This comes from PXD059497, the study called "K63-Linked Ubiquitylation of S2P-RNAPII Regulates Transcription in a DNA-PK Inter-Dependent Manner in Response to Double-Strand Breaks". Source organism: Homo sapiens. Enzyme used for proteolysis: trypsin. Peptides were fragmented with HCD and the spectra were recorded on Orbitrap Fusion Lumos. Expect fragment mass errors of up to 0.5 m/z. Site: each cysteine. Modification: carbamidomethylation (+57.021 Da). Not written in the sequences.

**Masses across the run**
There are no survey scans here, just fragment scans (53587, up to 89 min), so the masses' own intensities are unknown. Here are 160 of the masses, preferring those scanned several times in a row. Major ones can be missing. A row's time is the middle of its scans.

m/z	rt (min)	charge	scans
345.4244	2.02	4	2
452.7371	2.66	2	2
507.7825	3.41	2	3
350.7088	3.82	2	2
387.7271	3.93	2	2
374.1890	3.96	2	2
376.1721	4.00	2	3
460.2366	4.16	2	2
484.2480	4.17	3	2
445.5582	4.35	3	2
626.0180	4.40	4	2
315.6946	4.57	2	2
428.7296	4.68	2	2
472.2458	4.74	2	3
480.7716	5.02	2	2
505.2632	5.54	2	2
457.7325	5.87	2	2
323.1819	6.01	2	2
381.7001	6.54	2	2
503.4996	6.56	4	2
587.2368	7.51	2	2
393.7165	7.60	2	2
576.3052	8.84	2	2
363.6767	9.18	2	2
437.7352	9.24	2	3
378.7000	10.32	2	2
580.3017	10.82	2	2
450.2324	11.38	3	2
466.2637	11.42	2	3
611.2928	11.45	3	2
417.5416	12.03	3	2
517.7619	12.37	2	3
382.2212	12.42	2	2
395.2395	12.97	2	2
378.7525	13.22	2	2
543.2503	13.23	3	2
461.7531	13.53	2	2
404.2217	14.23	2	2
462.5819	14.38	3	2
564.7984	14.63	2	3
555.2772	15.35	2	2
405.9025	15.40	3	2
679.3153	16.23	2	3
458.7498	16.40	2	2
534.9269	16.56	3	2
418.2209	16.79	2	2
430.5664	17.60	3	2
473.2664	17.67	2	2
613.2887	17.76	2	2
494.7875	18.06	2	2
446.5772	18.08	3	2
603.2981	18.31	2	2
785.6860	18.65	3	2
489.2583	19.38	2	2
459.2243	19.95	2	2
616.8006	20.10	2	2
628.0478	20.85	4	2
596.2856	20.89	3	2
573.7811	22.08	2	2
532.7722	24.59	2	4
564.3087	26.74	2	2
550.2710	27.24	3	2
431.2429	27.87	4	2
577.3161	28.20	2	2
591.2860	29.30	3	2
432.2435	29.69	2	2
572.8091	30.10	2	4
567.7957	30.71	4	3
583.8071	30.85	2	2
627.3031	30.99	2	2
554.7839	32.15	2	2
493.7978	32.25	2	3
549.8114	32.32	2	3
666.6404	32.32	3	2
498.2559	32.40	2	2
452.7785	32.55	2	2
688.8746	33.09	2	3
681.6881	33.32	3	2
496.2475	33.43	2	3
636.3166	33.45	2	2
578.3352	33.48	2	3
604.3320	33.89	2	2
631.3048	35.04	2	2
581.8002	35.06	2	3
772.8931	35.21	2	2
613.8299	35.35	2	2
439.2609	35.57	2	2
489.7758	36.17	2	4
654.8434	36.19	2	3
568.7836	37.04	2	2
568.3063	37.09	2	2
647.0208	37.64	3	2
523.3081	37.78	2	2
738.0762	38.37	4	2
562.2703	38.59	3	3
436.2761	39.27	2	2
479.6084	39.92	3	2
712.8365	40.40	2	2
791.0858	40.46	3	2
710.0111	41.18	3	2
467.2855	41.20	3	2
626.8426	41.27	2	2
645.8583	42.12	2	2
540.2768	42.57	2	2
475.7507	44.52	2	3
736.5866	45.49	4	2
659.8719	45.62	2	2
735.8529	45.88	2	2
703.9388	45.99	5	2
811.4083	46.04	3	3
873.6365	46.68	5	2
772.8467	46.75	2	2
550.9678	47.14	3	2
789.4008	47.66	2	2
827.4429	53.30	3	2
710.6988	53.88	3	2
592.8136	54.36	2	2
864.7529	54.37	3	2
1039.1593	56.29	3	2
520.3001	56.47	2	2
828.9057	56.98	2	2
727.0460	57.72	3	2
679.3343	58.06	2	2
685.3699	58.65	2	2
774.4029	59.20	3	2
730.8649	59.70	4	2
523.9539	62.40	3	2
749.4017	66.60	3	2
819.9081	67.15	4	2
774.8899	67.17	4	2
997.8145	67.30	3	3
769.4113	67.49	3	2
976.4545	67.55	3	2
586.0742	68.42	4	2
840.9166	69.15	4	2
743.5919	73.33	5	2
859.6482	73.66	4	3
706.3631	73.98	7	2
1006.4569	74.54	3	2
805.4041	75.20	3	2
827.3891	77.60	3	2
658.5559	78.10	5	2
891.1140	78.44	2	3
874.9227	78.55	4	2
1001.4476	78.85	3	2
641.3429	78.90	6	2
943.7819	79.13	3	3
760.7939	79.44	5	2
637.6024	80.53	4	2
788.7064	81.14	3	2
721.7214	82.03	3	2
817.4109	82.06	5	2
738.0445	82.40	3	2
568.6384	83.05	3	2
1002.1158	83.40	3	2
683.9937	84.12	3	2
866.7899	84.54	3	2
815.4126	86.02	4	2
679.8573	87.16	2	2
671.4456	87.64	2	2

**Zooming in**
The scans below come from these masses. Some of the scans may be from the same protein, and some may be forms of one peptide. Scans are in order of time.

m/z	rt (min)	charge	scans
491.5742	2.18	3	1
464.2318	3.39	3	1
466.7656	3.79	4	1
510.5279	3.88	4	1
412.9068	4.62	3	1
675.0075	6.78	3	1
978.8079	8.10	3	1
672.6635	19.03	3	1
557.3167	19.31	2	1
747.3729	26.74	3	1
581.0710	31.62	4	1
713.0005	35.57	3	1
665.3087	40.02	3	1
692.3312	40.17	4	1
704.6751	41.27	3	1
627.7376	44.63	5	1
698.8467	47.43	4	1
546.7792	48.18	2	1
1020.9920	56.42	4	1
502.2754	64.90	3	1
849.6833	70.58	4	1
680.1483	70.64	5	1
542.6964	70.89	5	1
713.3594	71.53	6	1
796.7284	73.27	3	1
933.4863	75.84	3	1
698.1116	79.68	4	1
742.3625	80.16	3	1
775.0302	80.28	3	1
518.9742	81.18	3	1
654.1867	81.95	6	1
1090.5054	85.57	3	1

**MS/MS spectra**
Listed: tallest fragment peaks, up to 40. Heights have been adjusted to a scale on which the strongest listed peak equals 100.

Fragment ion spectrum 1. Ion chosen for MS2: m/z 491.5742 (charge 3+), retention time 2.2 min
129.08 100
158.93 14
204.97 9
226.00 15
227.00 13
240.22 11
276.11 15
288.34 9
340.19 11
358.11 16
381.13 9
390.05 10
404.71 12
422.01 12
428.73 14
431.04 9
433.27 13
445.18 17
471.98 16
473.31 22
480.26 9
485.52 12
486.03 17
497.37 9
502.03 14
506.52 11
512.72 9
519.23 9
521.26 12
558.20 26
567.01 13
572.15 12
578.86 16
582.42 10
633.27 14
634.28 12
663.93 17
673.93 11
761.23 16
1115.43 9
Leading candidate: KNDPEKQNENTR
Conf.: 0.99
Annotation: 226.00 (b2-NH3); 276.11 (y2); 340.19 (b3-H2O or y8³⁺); 358.11 (b3); 381.13 (y6²⁺); 390.05 (y3); 445.18 (y7²⁺); 519.23 (y4); 558.20 (y9²⁺); 633.27 (y5); 663.93 (y11-H2O²⁺); 761.23 (y6); 1115.43 (y9)

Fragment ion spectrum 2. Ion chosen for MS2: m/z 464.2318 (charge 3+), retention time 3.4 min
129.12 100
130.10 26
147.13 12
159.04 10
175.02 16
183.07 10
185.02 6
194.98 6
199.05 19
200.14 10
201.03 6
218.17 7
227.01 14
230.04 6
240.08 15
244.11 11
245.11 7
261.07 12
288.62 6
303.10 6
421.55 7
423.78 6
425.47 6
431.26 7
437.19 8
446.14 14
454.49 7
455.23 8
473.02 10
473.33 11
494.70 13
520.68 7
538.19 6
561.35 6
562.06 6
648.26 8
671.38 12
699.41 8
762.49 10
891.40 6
Leading candidate: ESVSPEDSEKKR
Conf.: 0.99
Annotation: 175.02 (y1); 199.05 (b2-H2O); 303.10 (y2); 431.26 (y3); 437.19 (y7-H2O²⁺); 446.14 (y7²⁺); 494.70 (y8²⁺); 538.19 (y9²⁺); 762.49 (y6); 891.40 (y7)

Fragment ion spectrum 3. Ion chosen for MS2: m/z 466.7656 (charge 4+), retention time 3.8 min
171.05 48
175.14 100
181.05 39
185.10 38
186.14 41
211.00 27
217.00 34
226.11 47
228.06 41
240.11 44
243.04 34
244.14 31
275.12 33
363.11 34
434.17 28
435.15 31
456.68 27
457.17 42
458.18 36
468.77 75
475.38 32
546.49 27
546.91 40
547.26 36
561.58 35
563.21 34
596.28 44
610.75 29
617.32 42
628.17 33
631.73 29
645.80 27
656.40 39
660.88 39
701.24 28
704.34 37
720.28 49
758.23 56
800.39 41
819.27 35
Leading candidate: AVAREESGKPGAHVTVKK
Conf.: 0.90
Annotation: 171.05 (b2); 275.12 (y2); 468.77 (y9²⁺); 475.38 (y4); 561.58 (y11²⁺); 645.80 (b13²⁺); 656.40 (b6); 800.39 (b8)

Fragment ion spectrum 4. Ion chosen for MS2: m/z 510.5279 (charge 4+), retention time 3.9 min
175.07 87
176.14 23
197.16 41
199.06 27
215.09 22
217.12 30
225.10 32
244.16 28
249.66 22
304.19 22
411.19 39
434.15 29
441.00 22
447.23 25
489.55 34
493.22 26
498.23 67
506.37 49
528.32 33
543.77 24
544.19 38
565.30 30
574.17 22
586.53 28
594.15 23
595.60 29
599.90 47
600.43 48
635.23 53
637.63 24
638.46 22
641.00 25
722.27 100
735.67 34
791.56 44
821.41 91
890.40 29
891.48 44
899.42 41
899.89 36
Leading candidate: KLSELERPHKVSHGHER
Conf.: 0.99
Annotation: 175.07 (y1); 225.10 (b2-NH3); 249.66 (y4²⁺); 304.19 (y2); 411.19 (y7²⁺); 447.23 (y11³⁺); 498.23 (y4); 506.37 (precursor-H2O⁴⁺); 544.19 (y9²⁺); 599.90 (y15³⁺); 635.23 (y5); 637.63 (y16³⁺); 722.27 (y6); 791.56 (y13²⁺); 821.41 (y7); 890.40 (y15-H2O²⁺); 899.42 (y15²⁺)

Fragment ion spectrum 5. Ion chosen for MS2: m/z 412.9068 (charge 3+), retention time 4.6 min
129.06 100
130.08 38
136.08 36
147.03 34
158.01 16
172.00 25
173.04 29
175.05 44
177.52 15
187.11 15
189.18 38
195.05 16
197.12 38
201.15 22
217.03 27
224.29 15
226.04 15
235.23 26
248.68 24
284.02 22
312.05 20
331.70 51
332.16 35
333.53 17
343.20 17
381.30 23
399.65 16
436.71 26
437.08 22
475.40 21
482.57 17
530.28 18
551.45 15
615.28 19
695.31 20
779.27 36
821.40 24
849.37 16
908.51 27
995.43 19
Leading candidate: KLSELERPHK
Conf.: 0.99
Annotation: 129.06 (y1-H2O); 147.03 (y1); 284.02 (y2); 312.05 (b3-NH3); 333.53 (y5²⁺); 381.30 (y3 or y6-H2O²⁺); 779.27 (y6); 908.51 (y7); 995.43 (y8)

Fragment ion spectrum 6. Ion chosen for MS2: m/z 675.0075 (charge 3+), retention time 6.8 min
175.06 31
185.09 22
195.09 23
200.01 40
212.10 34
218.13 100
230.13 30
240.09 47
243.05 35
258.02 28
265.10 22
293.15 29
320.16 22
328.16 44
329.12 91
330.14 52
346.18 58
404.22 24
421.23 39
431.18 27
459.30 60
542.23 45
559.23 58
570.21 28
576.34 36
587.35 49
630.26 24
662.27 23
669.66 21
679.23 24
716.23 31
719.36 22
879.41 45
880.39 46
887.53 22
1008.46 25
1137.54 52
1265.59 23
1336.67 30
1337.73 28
Leading candidate: KTSNQKAQEEYEQIQAK
Conf.: 0.99
Annotation: 212.10 (b2-H2O); 218.13 (y2); 230.13 (b2); 328.16 (y3-H2O); 329.12 (y3-NH3); 346.18 (y3); 431.18 (b4); 459.30 (y4); 542.23 (b5-NH3); 559.23 (b5); 587.35 (y5); 716.23 (y6); 879.41 (y7); 1008.46 (y8); 1137.54 (y9); 1265.59 (y10); 1336.67 (y11); 1337.73 (y11+i)

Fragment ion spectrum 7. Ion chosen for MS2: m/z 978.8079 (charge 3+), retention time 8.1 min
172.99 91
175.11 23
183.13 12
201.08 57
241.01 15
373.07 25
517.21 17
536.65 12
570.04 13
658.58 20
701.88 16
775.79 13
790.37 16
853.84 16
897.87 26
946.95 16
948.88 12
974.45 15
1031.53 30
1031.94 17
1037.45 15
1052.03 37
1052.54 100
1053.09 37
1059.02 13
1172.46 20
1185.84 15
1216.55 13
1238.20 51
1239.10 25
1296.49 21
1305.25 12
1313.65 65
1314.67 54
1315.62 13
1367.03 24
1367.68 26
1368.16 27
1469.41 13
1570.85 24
Leading candidate: SLEEDQEPIVSHQKPGKGHSNAFQDR selected as M+1
Conf.: 0.90
Annotation: 172.99 (a2); 175.11 (y1); 183.13 (b2-H2O); 201.08 (b2); 570.04 (y15³⁺); 701.88 (y19³⁺); 853.84 (y15²⁺); 897.87 (y16²⁺); 946.95 (y17²⁺); 974.45 (y8); 1031.53 (y9); 1052.54 (y19²⁺); 1216.55 (y11); 1238.20 (y22²⁺); 1296.49 (y12-NH3); 1313.65 (y12); 1314.67 (y12+i); 1367.03 (y24²⁺)

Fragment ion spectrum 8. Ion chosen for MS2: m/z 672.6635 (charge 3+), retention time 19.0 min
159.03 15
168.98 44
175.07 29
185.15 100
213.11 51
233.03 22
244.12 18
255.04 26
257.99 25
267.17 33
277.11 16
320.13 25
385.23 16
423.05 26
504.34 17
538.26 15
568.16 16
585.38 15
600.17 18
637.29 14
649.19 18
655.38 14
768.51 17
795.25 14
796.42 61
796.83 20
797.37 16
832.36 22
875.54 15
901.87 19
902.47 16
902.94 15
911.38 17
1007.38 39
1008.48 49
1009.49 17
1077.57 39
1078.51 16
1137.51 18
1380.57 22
Leading candidate: LVPVERNAEPDEQDFEK selected as M+1
Conf.: 0.90
Annotation: 185.15 (a2); 213.11 (b2); 257.99 (y2-H2O); 423.05 (y3); 504.34 (y8²⁺); 538.26 (y4 or b5); 649.19 (y5-NH3); 795.25 (y6); 796.42 (b14²⁺); 901.87 (y15²⁺); 1007.38 (y8); 1008.48 (b9); 1009.49 (b9+i)

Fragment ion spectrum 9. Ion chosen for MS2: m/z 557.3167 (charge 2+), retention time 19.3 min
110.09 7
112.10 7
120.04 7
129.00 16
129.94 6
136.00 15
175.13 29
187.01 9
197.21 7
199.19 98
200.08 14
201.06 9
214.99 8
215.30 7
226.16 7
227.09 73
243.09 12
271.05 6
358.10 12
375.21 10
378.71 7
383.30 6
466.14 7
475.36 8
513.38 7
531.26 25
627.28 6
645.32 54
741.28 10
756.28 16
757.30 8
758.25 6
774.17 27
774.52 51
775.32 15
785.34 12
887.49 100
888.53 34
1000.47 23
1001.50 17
Leading candidate: ILIENGVAER
Conf.: 0.99
Annotation: 175.13 (y1); 199.19 (a2); 227.09 (b2); 358.10 (y3-NH3); 375.21 (y3); 378.71 (y7-H2O²⁺); 513.38 (y5-H2O); 531.26 (y5); 627.28 (y6-H2O); 645.32 (y6); 756.28 (y7-H2O); 774.52 (y7); 887.49 (y8); 888.53 (y8+i); 1000.47 (y9); 1001.50 (y9+i)

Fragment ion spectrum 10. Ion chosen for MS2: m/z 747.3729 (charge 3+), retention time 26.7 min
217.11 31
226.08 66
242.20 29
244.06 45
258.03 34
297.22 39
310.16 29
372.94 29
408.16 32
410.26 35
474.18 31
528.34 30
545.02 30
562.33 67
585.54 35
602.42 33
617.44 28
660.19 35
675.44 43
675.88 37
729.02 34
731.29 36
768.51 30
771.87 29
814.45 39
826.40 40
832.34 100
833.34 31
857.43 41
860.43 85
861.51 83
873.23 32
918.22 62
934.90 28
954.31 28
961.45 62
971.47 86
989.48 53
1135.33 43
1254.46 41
Leading candidate: KDTEAGETFSSVQANLSKAEK
Conf.: 0.90
Annotation: 226.08 (b2-H2O); 244.06 (b2); 474.18 (b4); 562.33 (y5); 675.44 (y6); 731.29 (b7); 832.34 (b8); 833.34 (b8+i); 860.43 (y8); 961.45 (b9-H2O)

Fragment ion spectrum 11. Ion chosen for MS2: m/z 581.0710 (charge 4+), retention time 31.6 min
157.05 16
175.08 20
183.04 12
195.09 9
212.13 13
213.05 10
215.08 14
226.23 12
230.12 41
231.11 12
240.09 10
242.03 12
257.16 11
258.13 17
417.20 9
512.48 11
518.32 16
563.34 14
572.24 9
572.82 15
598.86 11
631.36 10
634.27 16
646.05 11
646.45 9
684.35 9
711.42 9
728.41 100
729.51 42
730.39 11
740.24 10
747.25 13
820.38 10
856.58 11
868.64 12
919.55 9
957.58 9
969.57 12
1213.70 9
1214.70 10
Leading candidate: GVTQFGNKYIQQTKPLTLER
Conf.: 0.99
Annotation: 157.05 (b2); 175.08 (y1); 230.12 (a3); 240.09 (b3-H2O); 258.13 (b3); 417.20 (y3); 518.32 (y4); 572.24 (b6-H2O); 631.36 (y5); 646.05 (y16³⁺); 711.42 (y6-NH3); 728.41 (y6); 729.51 (y6+i); 856.58 (y7); 957.58 (y8); 1213.70 (y10)

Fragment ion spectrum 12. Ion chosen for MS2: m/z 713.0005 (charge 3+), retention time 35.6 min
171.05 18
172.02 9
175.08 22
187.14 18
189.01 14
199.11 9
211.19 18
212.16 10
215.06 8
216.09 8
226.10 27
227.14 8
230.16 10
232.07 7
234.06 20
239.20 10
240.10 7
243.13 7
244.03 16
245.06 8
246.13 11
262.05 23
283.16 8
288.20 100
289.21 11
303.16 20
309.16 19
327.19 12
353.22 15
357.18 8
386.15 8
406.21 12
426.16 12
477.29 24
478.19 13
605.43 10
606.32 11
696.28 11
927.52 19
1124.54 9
Leading candidate: TNEEIHSESYNKGEISSGR
Conf.: 0.45
Annotation: 175.08 (y1); 199.11 (b2-NH3); 215.06 (y2-NH3); 216.09 (b2); 232.07 (y2); 327.19 (b3-H2O); 353.22 (y7²⁺); 406.21 (y4); 696.28 (a6)

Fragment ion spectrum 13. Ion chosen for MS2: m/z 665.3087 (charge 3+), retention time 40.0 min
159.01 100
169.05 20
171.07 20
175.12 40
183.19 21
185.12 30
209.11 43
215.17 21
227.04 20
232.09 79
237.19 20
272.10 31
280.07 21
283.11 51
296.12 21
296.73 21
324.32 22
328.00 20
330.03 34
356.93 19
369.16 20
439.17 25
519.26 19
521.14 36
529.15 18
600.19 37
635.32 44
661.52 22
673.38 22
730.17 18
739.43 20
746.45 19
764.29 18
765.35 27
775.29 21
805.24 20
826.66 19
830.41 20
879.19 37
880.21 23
Leading candidate: YFYKGGLVWDENSSDGR selected as M+1
Conf.: 0.90
Annotation: 159.01 (imm. W); 175.12 (y1); 232.09 (y2); 283.11 (a2); 330.03 (b5²⁺ or y3-NH3); 521.14 (y5); 635.32 (y6); 764.29 (y7); 879.19 (y8); 880.21 (y8+i)

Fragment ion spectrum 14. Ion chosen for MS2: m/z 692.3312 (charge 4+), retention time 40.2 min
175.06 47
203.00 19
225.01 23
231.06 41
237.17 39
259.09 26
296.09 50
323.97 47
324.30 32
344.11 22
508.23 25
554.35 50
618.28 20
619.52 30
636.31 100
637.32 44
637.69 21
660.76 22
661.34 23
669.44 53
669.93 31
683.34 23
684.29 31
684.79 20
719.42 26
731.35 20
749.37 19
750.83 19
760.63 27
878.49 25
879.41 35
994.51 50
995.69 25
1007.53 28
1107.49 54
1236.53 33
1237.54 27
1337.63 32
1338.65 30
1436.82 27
Leading candidate: VHSPSGALEECYVTEIDQDKYAVR
Conf.: 0.99
Annotation: 175.06 (y1); 237.17 (b2); 296.09 (a3); 323.97 (b3); 508.23 (y4 or b5); 554.35 (y9²⁺); 618.28 (b7-H2O or y5-H2O); 636.31 (y5 or b7); 669.44 (y11²⁺); 731.35 (b8-H2O); 749.37 (b8); 878.49 (b9); 879.41 (y7); 994.51 (y8); 995.69 (y8+i); 1007.53 (b10); 1107.49 (y9); 1236.53 (y10); 1237.54 (y10+i); 1337.63 (y11); 1338.65 (y11+i); 1436.82 (y12)

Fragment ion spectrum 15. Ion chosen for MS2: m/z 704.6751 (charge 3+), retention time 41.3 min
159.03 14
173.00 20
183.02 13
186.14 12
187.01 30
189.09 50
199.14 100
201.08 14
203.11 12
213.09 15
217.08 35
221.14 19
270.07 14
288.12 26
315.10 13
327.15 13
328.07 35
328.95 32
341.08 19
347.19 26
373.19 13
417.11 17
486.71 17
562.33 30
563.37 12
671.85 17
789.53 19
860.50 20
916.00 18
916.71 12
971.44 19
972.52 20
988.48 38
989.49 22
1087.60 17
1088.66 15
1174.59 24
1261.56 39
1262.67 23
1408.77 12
Leading candidate: DTEAGETFSSVQANLSKAEK
Conf.: 0.99
Annotation: 189.09 (a2); 199.14 (b2-H2O); 217.08 (b2); 328.07 (b3-H2O); 347.19 (y3); 417.11 (b4); 562.33 (y5); 563.37 (y5+i); 789.53 (y7); 860.50 (y8); 971.44 (y9-NH3); 988.48 (y9); 989.49 (y9+i); 1087.60 (y10); 1174.59 (y11); 1261.56 (y12); 1262.67 (y12+i); 1408.77 (y13)

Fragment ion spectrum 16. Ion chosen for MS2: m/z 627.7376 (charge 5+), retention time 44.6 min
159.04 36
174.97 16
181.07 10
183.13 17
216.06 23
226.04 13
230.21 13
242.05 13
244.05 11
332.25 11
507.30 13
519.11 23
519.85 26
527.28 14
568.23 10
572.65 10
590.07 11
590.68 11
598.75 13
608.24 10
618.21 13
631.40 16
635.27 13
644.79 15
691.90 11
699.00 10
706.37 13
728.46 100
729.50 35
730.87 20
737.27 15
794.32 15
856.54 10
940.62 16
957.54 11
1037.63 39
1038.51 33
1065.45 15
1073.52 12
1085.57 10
Leading candidate: SQTGWPRGVTQFGNKYIQQTKPLTLER selected as M+1
Conf.: 0.90
Annotation: 159.04 (imm. W); 174.97 (y1); 216.06 (b2); 631.40 (y5); 728.46 (y6); 729.50 (y6+i); 856.54 (y7); 940.62 (y8-NH3); 957.54 (y8); 1085.57 (y9)

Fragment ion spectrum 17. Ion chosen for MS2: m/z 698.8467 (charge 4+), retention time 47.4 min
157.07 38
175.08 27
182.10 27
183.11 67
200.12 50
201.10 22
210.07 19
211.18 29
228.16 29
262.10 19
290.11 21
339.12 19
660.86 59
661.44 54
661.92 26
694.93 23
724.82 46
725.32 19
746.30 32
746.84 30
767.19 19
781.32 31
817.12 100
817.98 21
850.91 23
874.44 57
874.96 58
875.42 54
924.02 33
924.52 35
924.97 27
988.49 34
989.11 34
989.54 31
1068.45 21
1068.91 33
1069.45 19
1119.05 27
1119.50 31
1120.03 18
Leading candidate: QVQSLTCEVDALKGTNESLERQMR
Conf.: 0.90
Annotation: 157.07 (y1-H2O); 175.08 (y1); 200.12 (a2); 210.07 (b2-H2O); 211.18 (b2-NH3); 228.16 (b2); 339.12 (b3-NH3); 660.86 (y11²⁺); 724.82 (y12²⁺); 781.32 (y13²⁺); 817.12 (y14²⁺); 874.44 (y15²⁺); 924.02 (y16²⁺); 988.49 (y17²⁺); 1068.91 (y18²⁺); 1119.50 (y19²⁺)

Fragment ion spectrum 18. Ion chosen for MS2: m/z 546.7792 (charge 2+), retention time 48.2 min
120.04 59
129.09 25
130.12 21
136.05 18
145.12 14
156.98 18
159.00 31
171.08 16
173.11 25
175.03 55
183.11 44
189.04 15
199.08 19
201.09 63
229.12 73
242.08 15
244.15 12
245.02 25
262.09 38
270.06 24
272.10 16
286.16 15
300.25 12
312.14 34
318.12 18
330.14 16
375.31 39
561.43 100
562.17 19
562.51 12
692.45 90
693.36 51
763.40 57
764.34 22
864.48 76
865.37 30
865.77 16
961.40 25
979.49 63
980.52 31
Leading candidate: LDTAMWLSR
Conf.: 0.99
Annotation: 156.98 (y1-H2O); 159.00 (imm. W); 175.03 (y1); 201.09 (a2); 229.12 (b2); 244.15 (y2-H2O); 245.02 (y2-NH3); 262.09 (y2); 312.14 (b3-H2O); 330.14 (b3); 375.31 (y3); 561.43 (y4); 692.45 (y5); 693.36 (y5+i); 763.40 (y6); 764.34 (y6+i); 864.48 (y7); 865.37 (y7+i); 961.40 (y8-H2O); 979.49 (y8); 980.52 (y8+i)

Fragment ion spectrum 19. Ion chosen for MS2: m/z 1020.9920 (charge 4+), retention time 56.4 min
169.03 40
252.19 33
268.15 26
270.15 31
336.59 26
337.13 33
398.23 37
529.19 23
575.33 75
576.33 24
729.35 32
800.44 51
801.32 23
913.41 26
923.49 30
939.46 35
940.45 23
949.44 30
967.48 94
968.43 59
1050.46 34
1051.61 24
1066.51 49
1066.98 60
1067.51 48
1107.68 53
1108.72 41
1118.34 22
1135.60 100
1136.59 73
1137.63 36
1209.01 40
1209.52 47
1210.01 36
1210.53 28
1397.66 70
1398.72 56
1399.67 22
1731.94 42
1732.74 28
Leading candidate: RPSYAPPPTPAPATQMPSTPGFVGYNPYSHLAYNNYR selected as M+1
Conf.: 0.80
Also possible: RPSYAPPPTPAPATQMPSTPGFVGYN[+0.9840]PYSHLAYNNYR (0.05)
Annotation, assuming the first: 336.59 (b6²⁺); 575.33 (b5); 576.33 (b5+i); 729.35 (y5); 800.44 (y6); 801.32 (y6+i); 913.41 (y7); 967.48 (b9); 968.43 (b9+i); 1050.46 (y8); 1051.61 (y8+i); 1066.98 (y18²⁺); 1118.34 (b32³⁺); 1135.60 (b11); 1136.59 (b11+i); 1209.52 (y21²⁺); 1397.66 (y11); 1398.72 (y11+i); 1731.94 (y14); 1732.74 (y14+i)

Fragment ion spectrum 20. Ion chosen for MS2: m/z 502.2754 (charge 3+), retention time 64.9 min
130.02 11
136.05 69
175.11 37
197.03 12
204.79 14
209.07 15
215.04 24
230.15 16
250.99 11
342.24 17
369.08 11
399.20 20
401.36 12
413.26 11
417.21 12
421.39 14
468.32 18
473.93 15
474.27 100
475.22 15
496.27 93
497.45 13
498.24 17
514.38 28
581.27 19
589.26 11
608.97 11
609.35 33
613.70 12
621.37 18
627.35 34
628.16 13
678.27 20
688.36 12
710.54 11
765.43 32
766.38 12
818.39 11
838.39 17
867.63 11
Leading candidate: ELDRLLSGFGLER
Conf.: 0.99
Annotation: 175.11 (y1); 399.20 (y3-H2O); 417.21 (y3); 474.27 (y4); 475.22 (y4+i); 514.38 (b4); 609.35 (b5-H2O); 621.37 (y5); 627.35 (b5); 628.16 (b5+i); 678.27 (y6); 688.36 (y12²⁺); 765.43 (y7); 766.38 (y7+i)

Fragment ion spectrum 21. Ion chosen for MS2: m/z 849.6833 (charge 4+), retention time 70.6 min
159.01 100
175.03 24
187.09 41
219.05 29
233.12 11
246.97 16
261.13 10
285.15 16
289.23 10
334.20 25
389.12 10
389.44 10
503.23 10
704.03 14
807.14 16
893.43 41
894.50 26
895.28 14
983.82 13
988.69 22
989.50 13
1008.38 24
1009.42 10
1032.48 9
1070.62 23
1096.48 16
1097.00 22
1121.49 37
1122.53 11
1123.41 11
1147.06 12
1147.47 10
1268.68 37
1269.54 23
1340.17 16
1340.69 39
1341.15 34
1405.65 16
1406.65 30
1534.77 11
Leading candidate: SVFVGNLPYKVEESAIEKHFLDCGSIMAVR
Conf.: 0.90
Annotation: 159.01 (a2); 175.03 (y1); 187.09 (b2); 334.20 (b3); 807.14 (y21³⁺); 893.43 (y8); 894.50 (y8+i); 988.69 (y26³⁺); 1008.38 (y9); 1009.42 (y9+i); 1032.48 (y18²⁺); 1070.62 (y28³⁺); 1097.00 (y19²⁺); 1121.49 (y10); 1122.53 (y10+i); 1268.68 (y11); 1269.54 (y11+i); 1340.17 (y23²⁺); 1405.65 (y12)

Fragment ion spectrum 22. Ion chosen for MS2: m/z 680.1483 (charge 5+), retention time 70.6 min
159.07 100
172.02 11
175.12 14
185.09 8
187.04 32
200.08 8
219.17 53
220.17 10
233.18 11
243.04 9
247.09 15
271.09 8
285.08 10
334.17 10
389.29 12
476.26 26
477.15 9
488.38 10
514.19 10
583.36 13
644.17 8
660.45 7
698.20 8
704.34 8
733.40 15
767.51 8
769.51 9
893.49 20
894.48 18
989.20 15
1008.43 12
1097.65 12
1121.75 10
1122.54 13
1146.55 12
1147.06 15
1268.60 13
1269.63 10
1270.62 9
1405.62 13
Leading candidate: SVFVGNLPYKVEESAIEKHFLDCGSIMAVR selected as M+1
Conf.: 0.90
Annotation: 159.07 (a2); 175.12 (y1); 187.04 (b2); 334.17 (b3); 476.26 (y4); 477.15 (y4+i); 733.40 (y7); 767.51 (y13²⁺); 893.49 (y8); 1008.43 (y9); 1146.55 (y20²⁺); 1268.60 (y11); 1269.63 (y11+i); 1405.62 (y12)

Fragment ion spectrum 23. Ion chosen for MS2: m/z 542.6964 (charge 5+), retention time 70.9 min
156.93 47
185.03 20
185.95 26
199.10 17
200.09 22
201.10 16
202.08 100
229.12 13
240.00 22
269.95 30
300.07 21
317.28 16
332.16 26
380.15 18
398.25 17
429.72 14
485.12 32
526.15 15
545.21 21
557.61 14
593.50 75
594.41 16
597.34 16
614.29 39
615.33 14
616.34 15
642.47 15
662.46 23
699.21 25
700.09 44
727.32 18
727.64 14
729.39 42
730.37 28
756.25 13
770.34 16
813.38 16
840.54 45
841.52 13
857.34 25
Leading candidate: unidentified

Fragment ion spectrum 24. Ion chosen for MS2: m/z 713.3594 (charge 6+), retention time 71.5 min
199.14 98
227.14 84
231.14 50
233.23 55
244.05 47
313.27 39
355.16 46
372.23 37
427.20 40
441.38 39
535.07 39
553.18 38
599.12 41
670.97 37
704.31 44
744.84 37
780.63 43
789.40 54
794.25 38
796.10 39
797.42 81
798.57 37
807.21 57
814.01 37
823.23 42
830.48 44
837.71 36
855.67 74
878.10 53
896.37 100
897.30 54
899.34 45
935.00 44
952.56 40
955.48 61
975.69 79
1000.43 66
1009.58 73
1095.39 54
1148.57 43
Leading candidate: LLQFLDQAVAHDPQTLEQNIMDKNYMAHLVEVQHER selected as M+1
Conf.: 0.90
Annotation: 199.14 (a2); 227.14 (b2); 355.16 (b3); 441.38 (y3); 797.42 (y6); 798.57 (y6+i); 896.37 (y7); 897.30 (y7+i); 1009.58 (y8)

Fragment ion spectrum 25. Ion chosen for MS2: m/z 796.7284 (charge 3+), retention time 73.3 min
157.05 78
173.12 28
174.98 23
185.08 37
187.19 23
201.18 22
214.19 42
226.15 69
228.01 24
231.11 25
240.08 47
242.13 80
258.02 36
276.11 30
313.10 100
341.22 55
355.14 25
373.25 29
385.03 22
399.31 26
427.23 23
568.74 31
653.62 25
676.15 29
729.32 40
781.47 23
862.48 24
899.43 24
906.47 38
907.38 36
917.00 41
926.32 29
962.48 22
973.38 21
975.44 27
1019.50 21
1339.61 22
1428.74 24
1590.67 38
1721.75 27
Leading candidate: ALQLLQMYYEGRFPCLEEK
Conf.: 0.85
Annotation: 157.05 (a2); 185.08 (b2); 276.11 (y2); 313.10 (b3); 373.25 (y9-H2O³⁺); 568.74 (y9²⁺); 781.47 (b7-NH3); 973.38 (y15-NH3²⁺ or y15-H2O²⁺); 1590.67 (y12); 1721.75 (y13)

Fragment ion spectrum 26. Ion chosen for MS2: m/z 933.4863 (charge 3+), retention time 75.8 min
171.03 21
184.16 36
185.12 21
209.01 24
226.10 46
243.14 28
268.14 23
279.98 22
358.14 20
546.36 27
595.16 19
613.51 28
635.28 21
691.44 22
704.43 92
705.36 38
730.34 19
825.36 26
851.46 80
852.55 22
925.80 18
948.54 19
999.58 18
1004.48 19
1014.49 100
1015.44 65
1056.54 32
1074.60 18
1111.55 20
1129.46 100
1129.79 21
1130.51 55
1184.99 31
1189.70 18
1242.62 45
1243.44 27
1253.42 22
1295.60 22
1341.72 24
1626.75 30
Leading candidate: NKPLS[+79.9663]PIKLTPTSVLDYFGTGSVQR
Conf.: 0.85
Annotation: 171.03 (b3²⁺); 226.10 (b2-NH3); 243.14 (b2); 546.36 (y5); 635.28 (b11²⁺); 704.43 (y7); 705.36 (y7+i); 730.34 (b14-H3PO4²⁺); 851.46 (y8); 852.55 (y8+i); 925.80 (b17-H3PO4²⁺); 1014.49 (y9); 1015.44 (y9+i); 1074.60 (b10-H3PO4); 1111.55 (y10-H2O); 1129.46 (y10); 1242.62 (y11); 1243.44 (y11+i); 1341.72 (y12); 1626.75 (y15)

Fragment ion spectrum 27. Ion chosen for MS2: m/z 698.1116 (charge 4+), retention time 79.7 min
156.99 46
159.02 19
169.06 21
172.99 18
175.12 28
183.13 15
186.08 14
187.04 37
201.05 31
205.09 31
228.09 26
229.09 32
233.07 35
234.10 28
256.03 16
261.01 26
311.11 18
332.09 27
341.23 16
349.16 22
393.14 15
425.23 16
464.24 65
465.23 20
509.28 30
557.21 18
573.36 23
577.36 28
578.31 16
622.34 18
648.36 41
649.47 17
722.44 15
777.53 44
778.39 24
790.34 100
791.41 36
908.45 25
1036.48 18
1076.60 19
Leading candidate: TMVQLFEKGYGKDAAGIAMEAIAFAR selected as M+1
Conf.: 0.90
Annotation: 175.12 (y1); 205.09 (a2); 228.09 (y2-H2O); 229.09 (y2-NH3); 233.07 (b2); 332.09 (b3); 393.14 (y3); 425.23 (b7²⁺); 464.24 (y4); 465.23 (y4+i); 573.36 (b5); 577.36 (y5); 648.36 (y6); 649.47 (y6+i); 777.53 (y7); 778.39 (y7+i); 908.45 (y8)

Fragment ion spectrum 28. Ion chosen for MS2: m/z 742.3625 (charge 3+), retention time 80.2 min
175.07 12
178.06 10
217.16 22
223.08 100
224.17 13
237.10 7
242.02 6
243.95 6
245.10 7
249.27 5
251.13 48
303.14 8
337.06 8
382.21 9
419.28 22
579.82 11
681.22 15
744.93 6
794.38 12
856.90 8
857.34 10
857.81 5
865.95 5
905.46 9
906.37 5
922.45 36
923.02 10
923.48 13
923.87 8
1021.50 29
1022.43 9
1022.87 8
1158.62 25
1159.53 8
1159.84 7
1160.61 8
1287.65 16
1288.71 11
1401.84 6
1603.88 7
Leading candidate: SYMLQDSLEHVQLFDLMR
Conf.: 0.99
Annotation: 175.07 (y1); 223.08 (a2); 251.13 (b2); 382.21 (b3); 419.28 (y3); 579.82 (y9²⁺); 681.22 (y5); 794.38 (y6); 856.90 (y14-H2O²⁺); 865.95 (y14²⁺); 905.46 (y7-NH3); 906.37 (y7-NH3+i); 922.45 (y7); 1021.50 (y8); 1022.43 (y8+i); 1158.62 (y9); 1159.53 (y9+i); 1287.65 (y10); 1288.71 (y10+i)

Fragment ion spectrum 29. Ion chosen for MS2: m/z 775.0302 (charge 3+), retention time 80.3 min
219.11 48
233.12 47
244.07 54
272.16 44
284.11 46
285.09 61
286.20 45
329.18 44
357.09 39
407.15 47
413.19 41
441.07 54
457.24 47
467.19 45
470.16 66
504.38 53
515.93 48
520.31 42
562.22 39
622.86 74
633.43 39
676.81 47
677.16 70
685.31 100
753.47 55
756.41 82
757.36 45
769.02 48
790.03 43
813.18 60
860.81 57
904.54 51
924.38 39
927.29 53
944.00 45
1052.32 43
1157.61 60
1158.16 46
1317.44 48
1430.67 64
Leading candidate: YNELLFIIDTCQGASMYER
Conf.: 0.99
Annotation: 407.15 (b3); 467.19 (y3); 520.31 (b4); 633.43 (b5); 685.31 (y5); 756.41 (y6); 757.36 (y6+i); 769.02 (precursor-H2O³⁺); 813.18 (y7); 1317.44 (y11); 1430.67 (y12)

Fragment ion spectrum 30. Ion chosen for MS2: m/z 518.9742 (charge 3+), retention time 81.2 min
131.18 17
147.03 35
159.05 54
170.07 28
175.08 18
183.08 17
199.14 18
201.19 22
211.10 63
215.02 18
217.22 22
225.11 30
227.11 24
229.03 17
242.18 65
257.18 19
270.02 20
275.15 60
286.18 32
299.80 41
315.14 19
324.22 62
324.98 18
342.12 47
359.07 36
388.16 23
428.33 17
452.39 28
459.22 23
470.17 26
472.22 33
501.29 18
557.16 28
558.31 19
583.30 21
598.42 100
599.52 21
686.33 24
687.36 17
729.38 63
Leading candidate: LQWGDILMPLLKK
Conf.: 0.99
Annotation: 147.03 (y1); 159.05 (imm. W); 225.11 (b2-NH3); 242.18 (b2); 257.18 (y2-H2O); 275.15 (y2); 299.80 (y5²⁺); 388.16 (y3); 501.29 (y4); 598.42 (y5); 599.52 (y5+i); 729.38 (y6)

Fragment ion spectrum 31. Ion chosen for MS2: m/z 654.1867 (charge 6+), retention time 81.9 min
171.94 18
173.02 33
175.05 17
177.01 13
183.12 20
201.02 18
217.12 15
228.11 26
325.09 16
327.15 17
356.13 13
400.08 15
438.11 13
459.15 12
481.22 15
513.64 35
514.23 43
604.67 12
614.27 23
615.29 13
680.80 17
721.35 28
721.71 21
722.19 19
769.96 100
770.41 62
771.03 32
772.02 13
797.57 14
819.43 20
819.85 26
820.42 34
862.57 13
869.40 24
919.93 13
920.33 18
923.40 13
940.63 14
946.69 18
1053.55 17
Leading candidate: VGSAADIPINISETDLSLLTATVVPPSGREEPCLLKR selected as M+1
Conf.: 0.60
Annotation: 175.05 (y1); 614.27 (b7); 721.35 (y12²⁺); 769.96 (y13²⁺); 819.43 (y14²⁺); 946.69 (b19-H2O²⁺)

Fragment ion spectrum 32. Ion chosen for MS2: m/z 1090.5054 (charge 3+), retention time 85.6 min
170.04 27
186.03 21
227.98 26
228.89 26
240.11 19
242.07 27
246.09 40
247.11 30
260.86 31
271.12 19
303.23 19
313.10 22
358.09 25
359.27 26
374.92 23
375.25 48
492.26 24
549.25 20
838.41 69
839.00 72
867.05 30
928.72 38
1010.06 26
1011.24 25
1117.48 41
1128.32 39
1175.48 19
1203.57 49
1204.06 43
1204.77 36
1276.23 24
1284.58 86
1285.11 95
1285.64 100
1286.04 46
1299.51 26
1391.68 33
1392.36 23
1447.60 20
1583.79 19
Leading candidate: no peptide assigned

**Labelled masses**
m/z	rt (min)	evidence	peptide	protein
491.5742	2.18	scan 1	KNDPEKQNENTR	SCAF11
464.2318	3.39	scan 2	ESVSPEDSEKKR	RFC1
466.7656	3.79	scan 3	AVAREESGKPGAHVTVKK	HNRNPA2B1
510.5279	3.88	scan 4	KLSELERPHKVSHGHER	ELOA
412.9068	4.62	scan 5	KLSELERPHK	ELOA
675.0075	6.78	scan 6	KTSNQKAQEEYEQIQAK	CCDC59
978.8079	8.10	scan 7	SLEEDQEPIVSHQKPGKGHSNAFQDR selected as M+1	ELOA
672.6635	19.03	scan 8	LVPVERNAEPDEQDFEK selected as M+1	ELOA
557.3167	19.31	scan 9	ILIENGVAER	NAT10
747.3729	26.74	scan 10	KDTEAGETFSSVQANLSKAEK	RFC1
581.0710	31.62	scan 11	GVTQFGNKYIQQTKPLTLER	NUDT21
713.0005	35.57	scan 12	TNEEIHSESYNKGEISSGR (only a guess)	-
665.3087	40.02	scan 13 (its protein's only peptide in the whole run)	YFYKGGLVWDENSSDGR selected as M+1	CLK3 (rests on one peptide)
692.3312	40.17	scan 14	VHSPSGALEECYVTEIDQDKYAVR	FLNA
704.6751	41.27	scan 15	DTEAGETFSSVQANLSKAEK	RFC1
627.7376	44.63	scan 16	SQTGWPRGVTQFGNKYIQQTKPLTLER selected as M+1	NUDT21
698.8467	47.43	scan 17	QVQSLTCEVDALKGTNESLERQMR	VIM
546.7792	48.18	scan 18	LDTAMWLSR	TMEM33
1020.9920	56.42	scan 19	RPSYAPPPTPAPATQMPSTPGFVGYNPYSHLAYNNYR selected as M+1 (uncertain)	SMARCE1
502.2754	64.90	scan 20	ELDRLLSGFGLER	TNS1
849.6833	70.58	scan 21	SVFVGNLPYKVEESAIEKHFLDCGSIMAVR	RBM34
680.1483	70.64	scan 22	SVFVGNLPYKVEESAIEKHFLDCGSIMAVR selected as M+1	RBM34
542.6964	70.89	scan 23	unassigned	-
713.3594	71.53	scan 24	LLQFLDQAVAHDPQTLEQNIMDKNYMAHLVEVQHER selected as M+1	INTS1
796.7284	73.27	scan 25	ALQLLQMYYEGRFPCLEEK	NAT10
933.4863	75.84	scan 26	NKPLS[+79.9663]PIKLTPTSVLDYFGTGSVQR	RFC1
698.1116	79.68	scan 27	TMVQLFEKGYGKDAAGIAMEAIAFAR selected as M+1	SRPRA
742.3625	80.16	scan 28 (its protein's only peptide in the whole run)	SYMLQDSLEHVQLFDLMR	CLK3 (rests on one peptide)
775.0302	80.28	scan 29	YNELLFIIDTCQGASMYER	PIGK
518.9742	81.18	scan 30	LQWGDILMPLLKK	GXYLT1
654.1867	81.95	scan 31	VGSAADIPINISETDLSLLTATVVPPSGREEPCLLKR selected as M+1 (uncertain)	FLNA, if the peptide is right
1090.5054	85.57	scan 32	unassigned	-

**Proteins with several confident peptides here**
- Scans 2, 10, 15 and 26: 4 peptides of Replication factor C subunit 1 (RFC1, P35251). These scans cover residues 152-176, 243-263 and 365-376 of its 1148 residues.
- Scans 4, 5, 7 and 8: 4 peptides of Elongin-A (ELOA, Q14241). These scans cover residues 75-91, 135-151 and 196-221 of its 772 residues.
- Scans 9 and 25: 2 peptides of RNA cytidine acetyltransferase (NAT10, Q9H0A0). These scans cover residues 12-21 and 644-662 of its 1025 residues.
- Scans 11 and 16: 2 peptides of Cleavage and polyadenylation specificity factor subunit 5 (NUDT21, O43809). These scans cover residues 9-35 of its 227 residues.
- Scans 13 and 28: 2 peptides of Dual specificity protein kinase CLK3 (CLK3, P49761). These scans cover residues 406-422 and 433-450 of its 490 residues.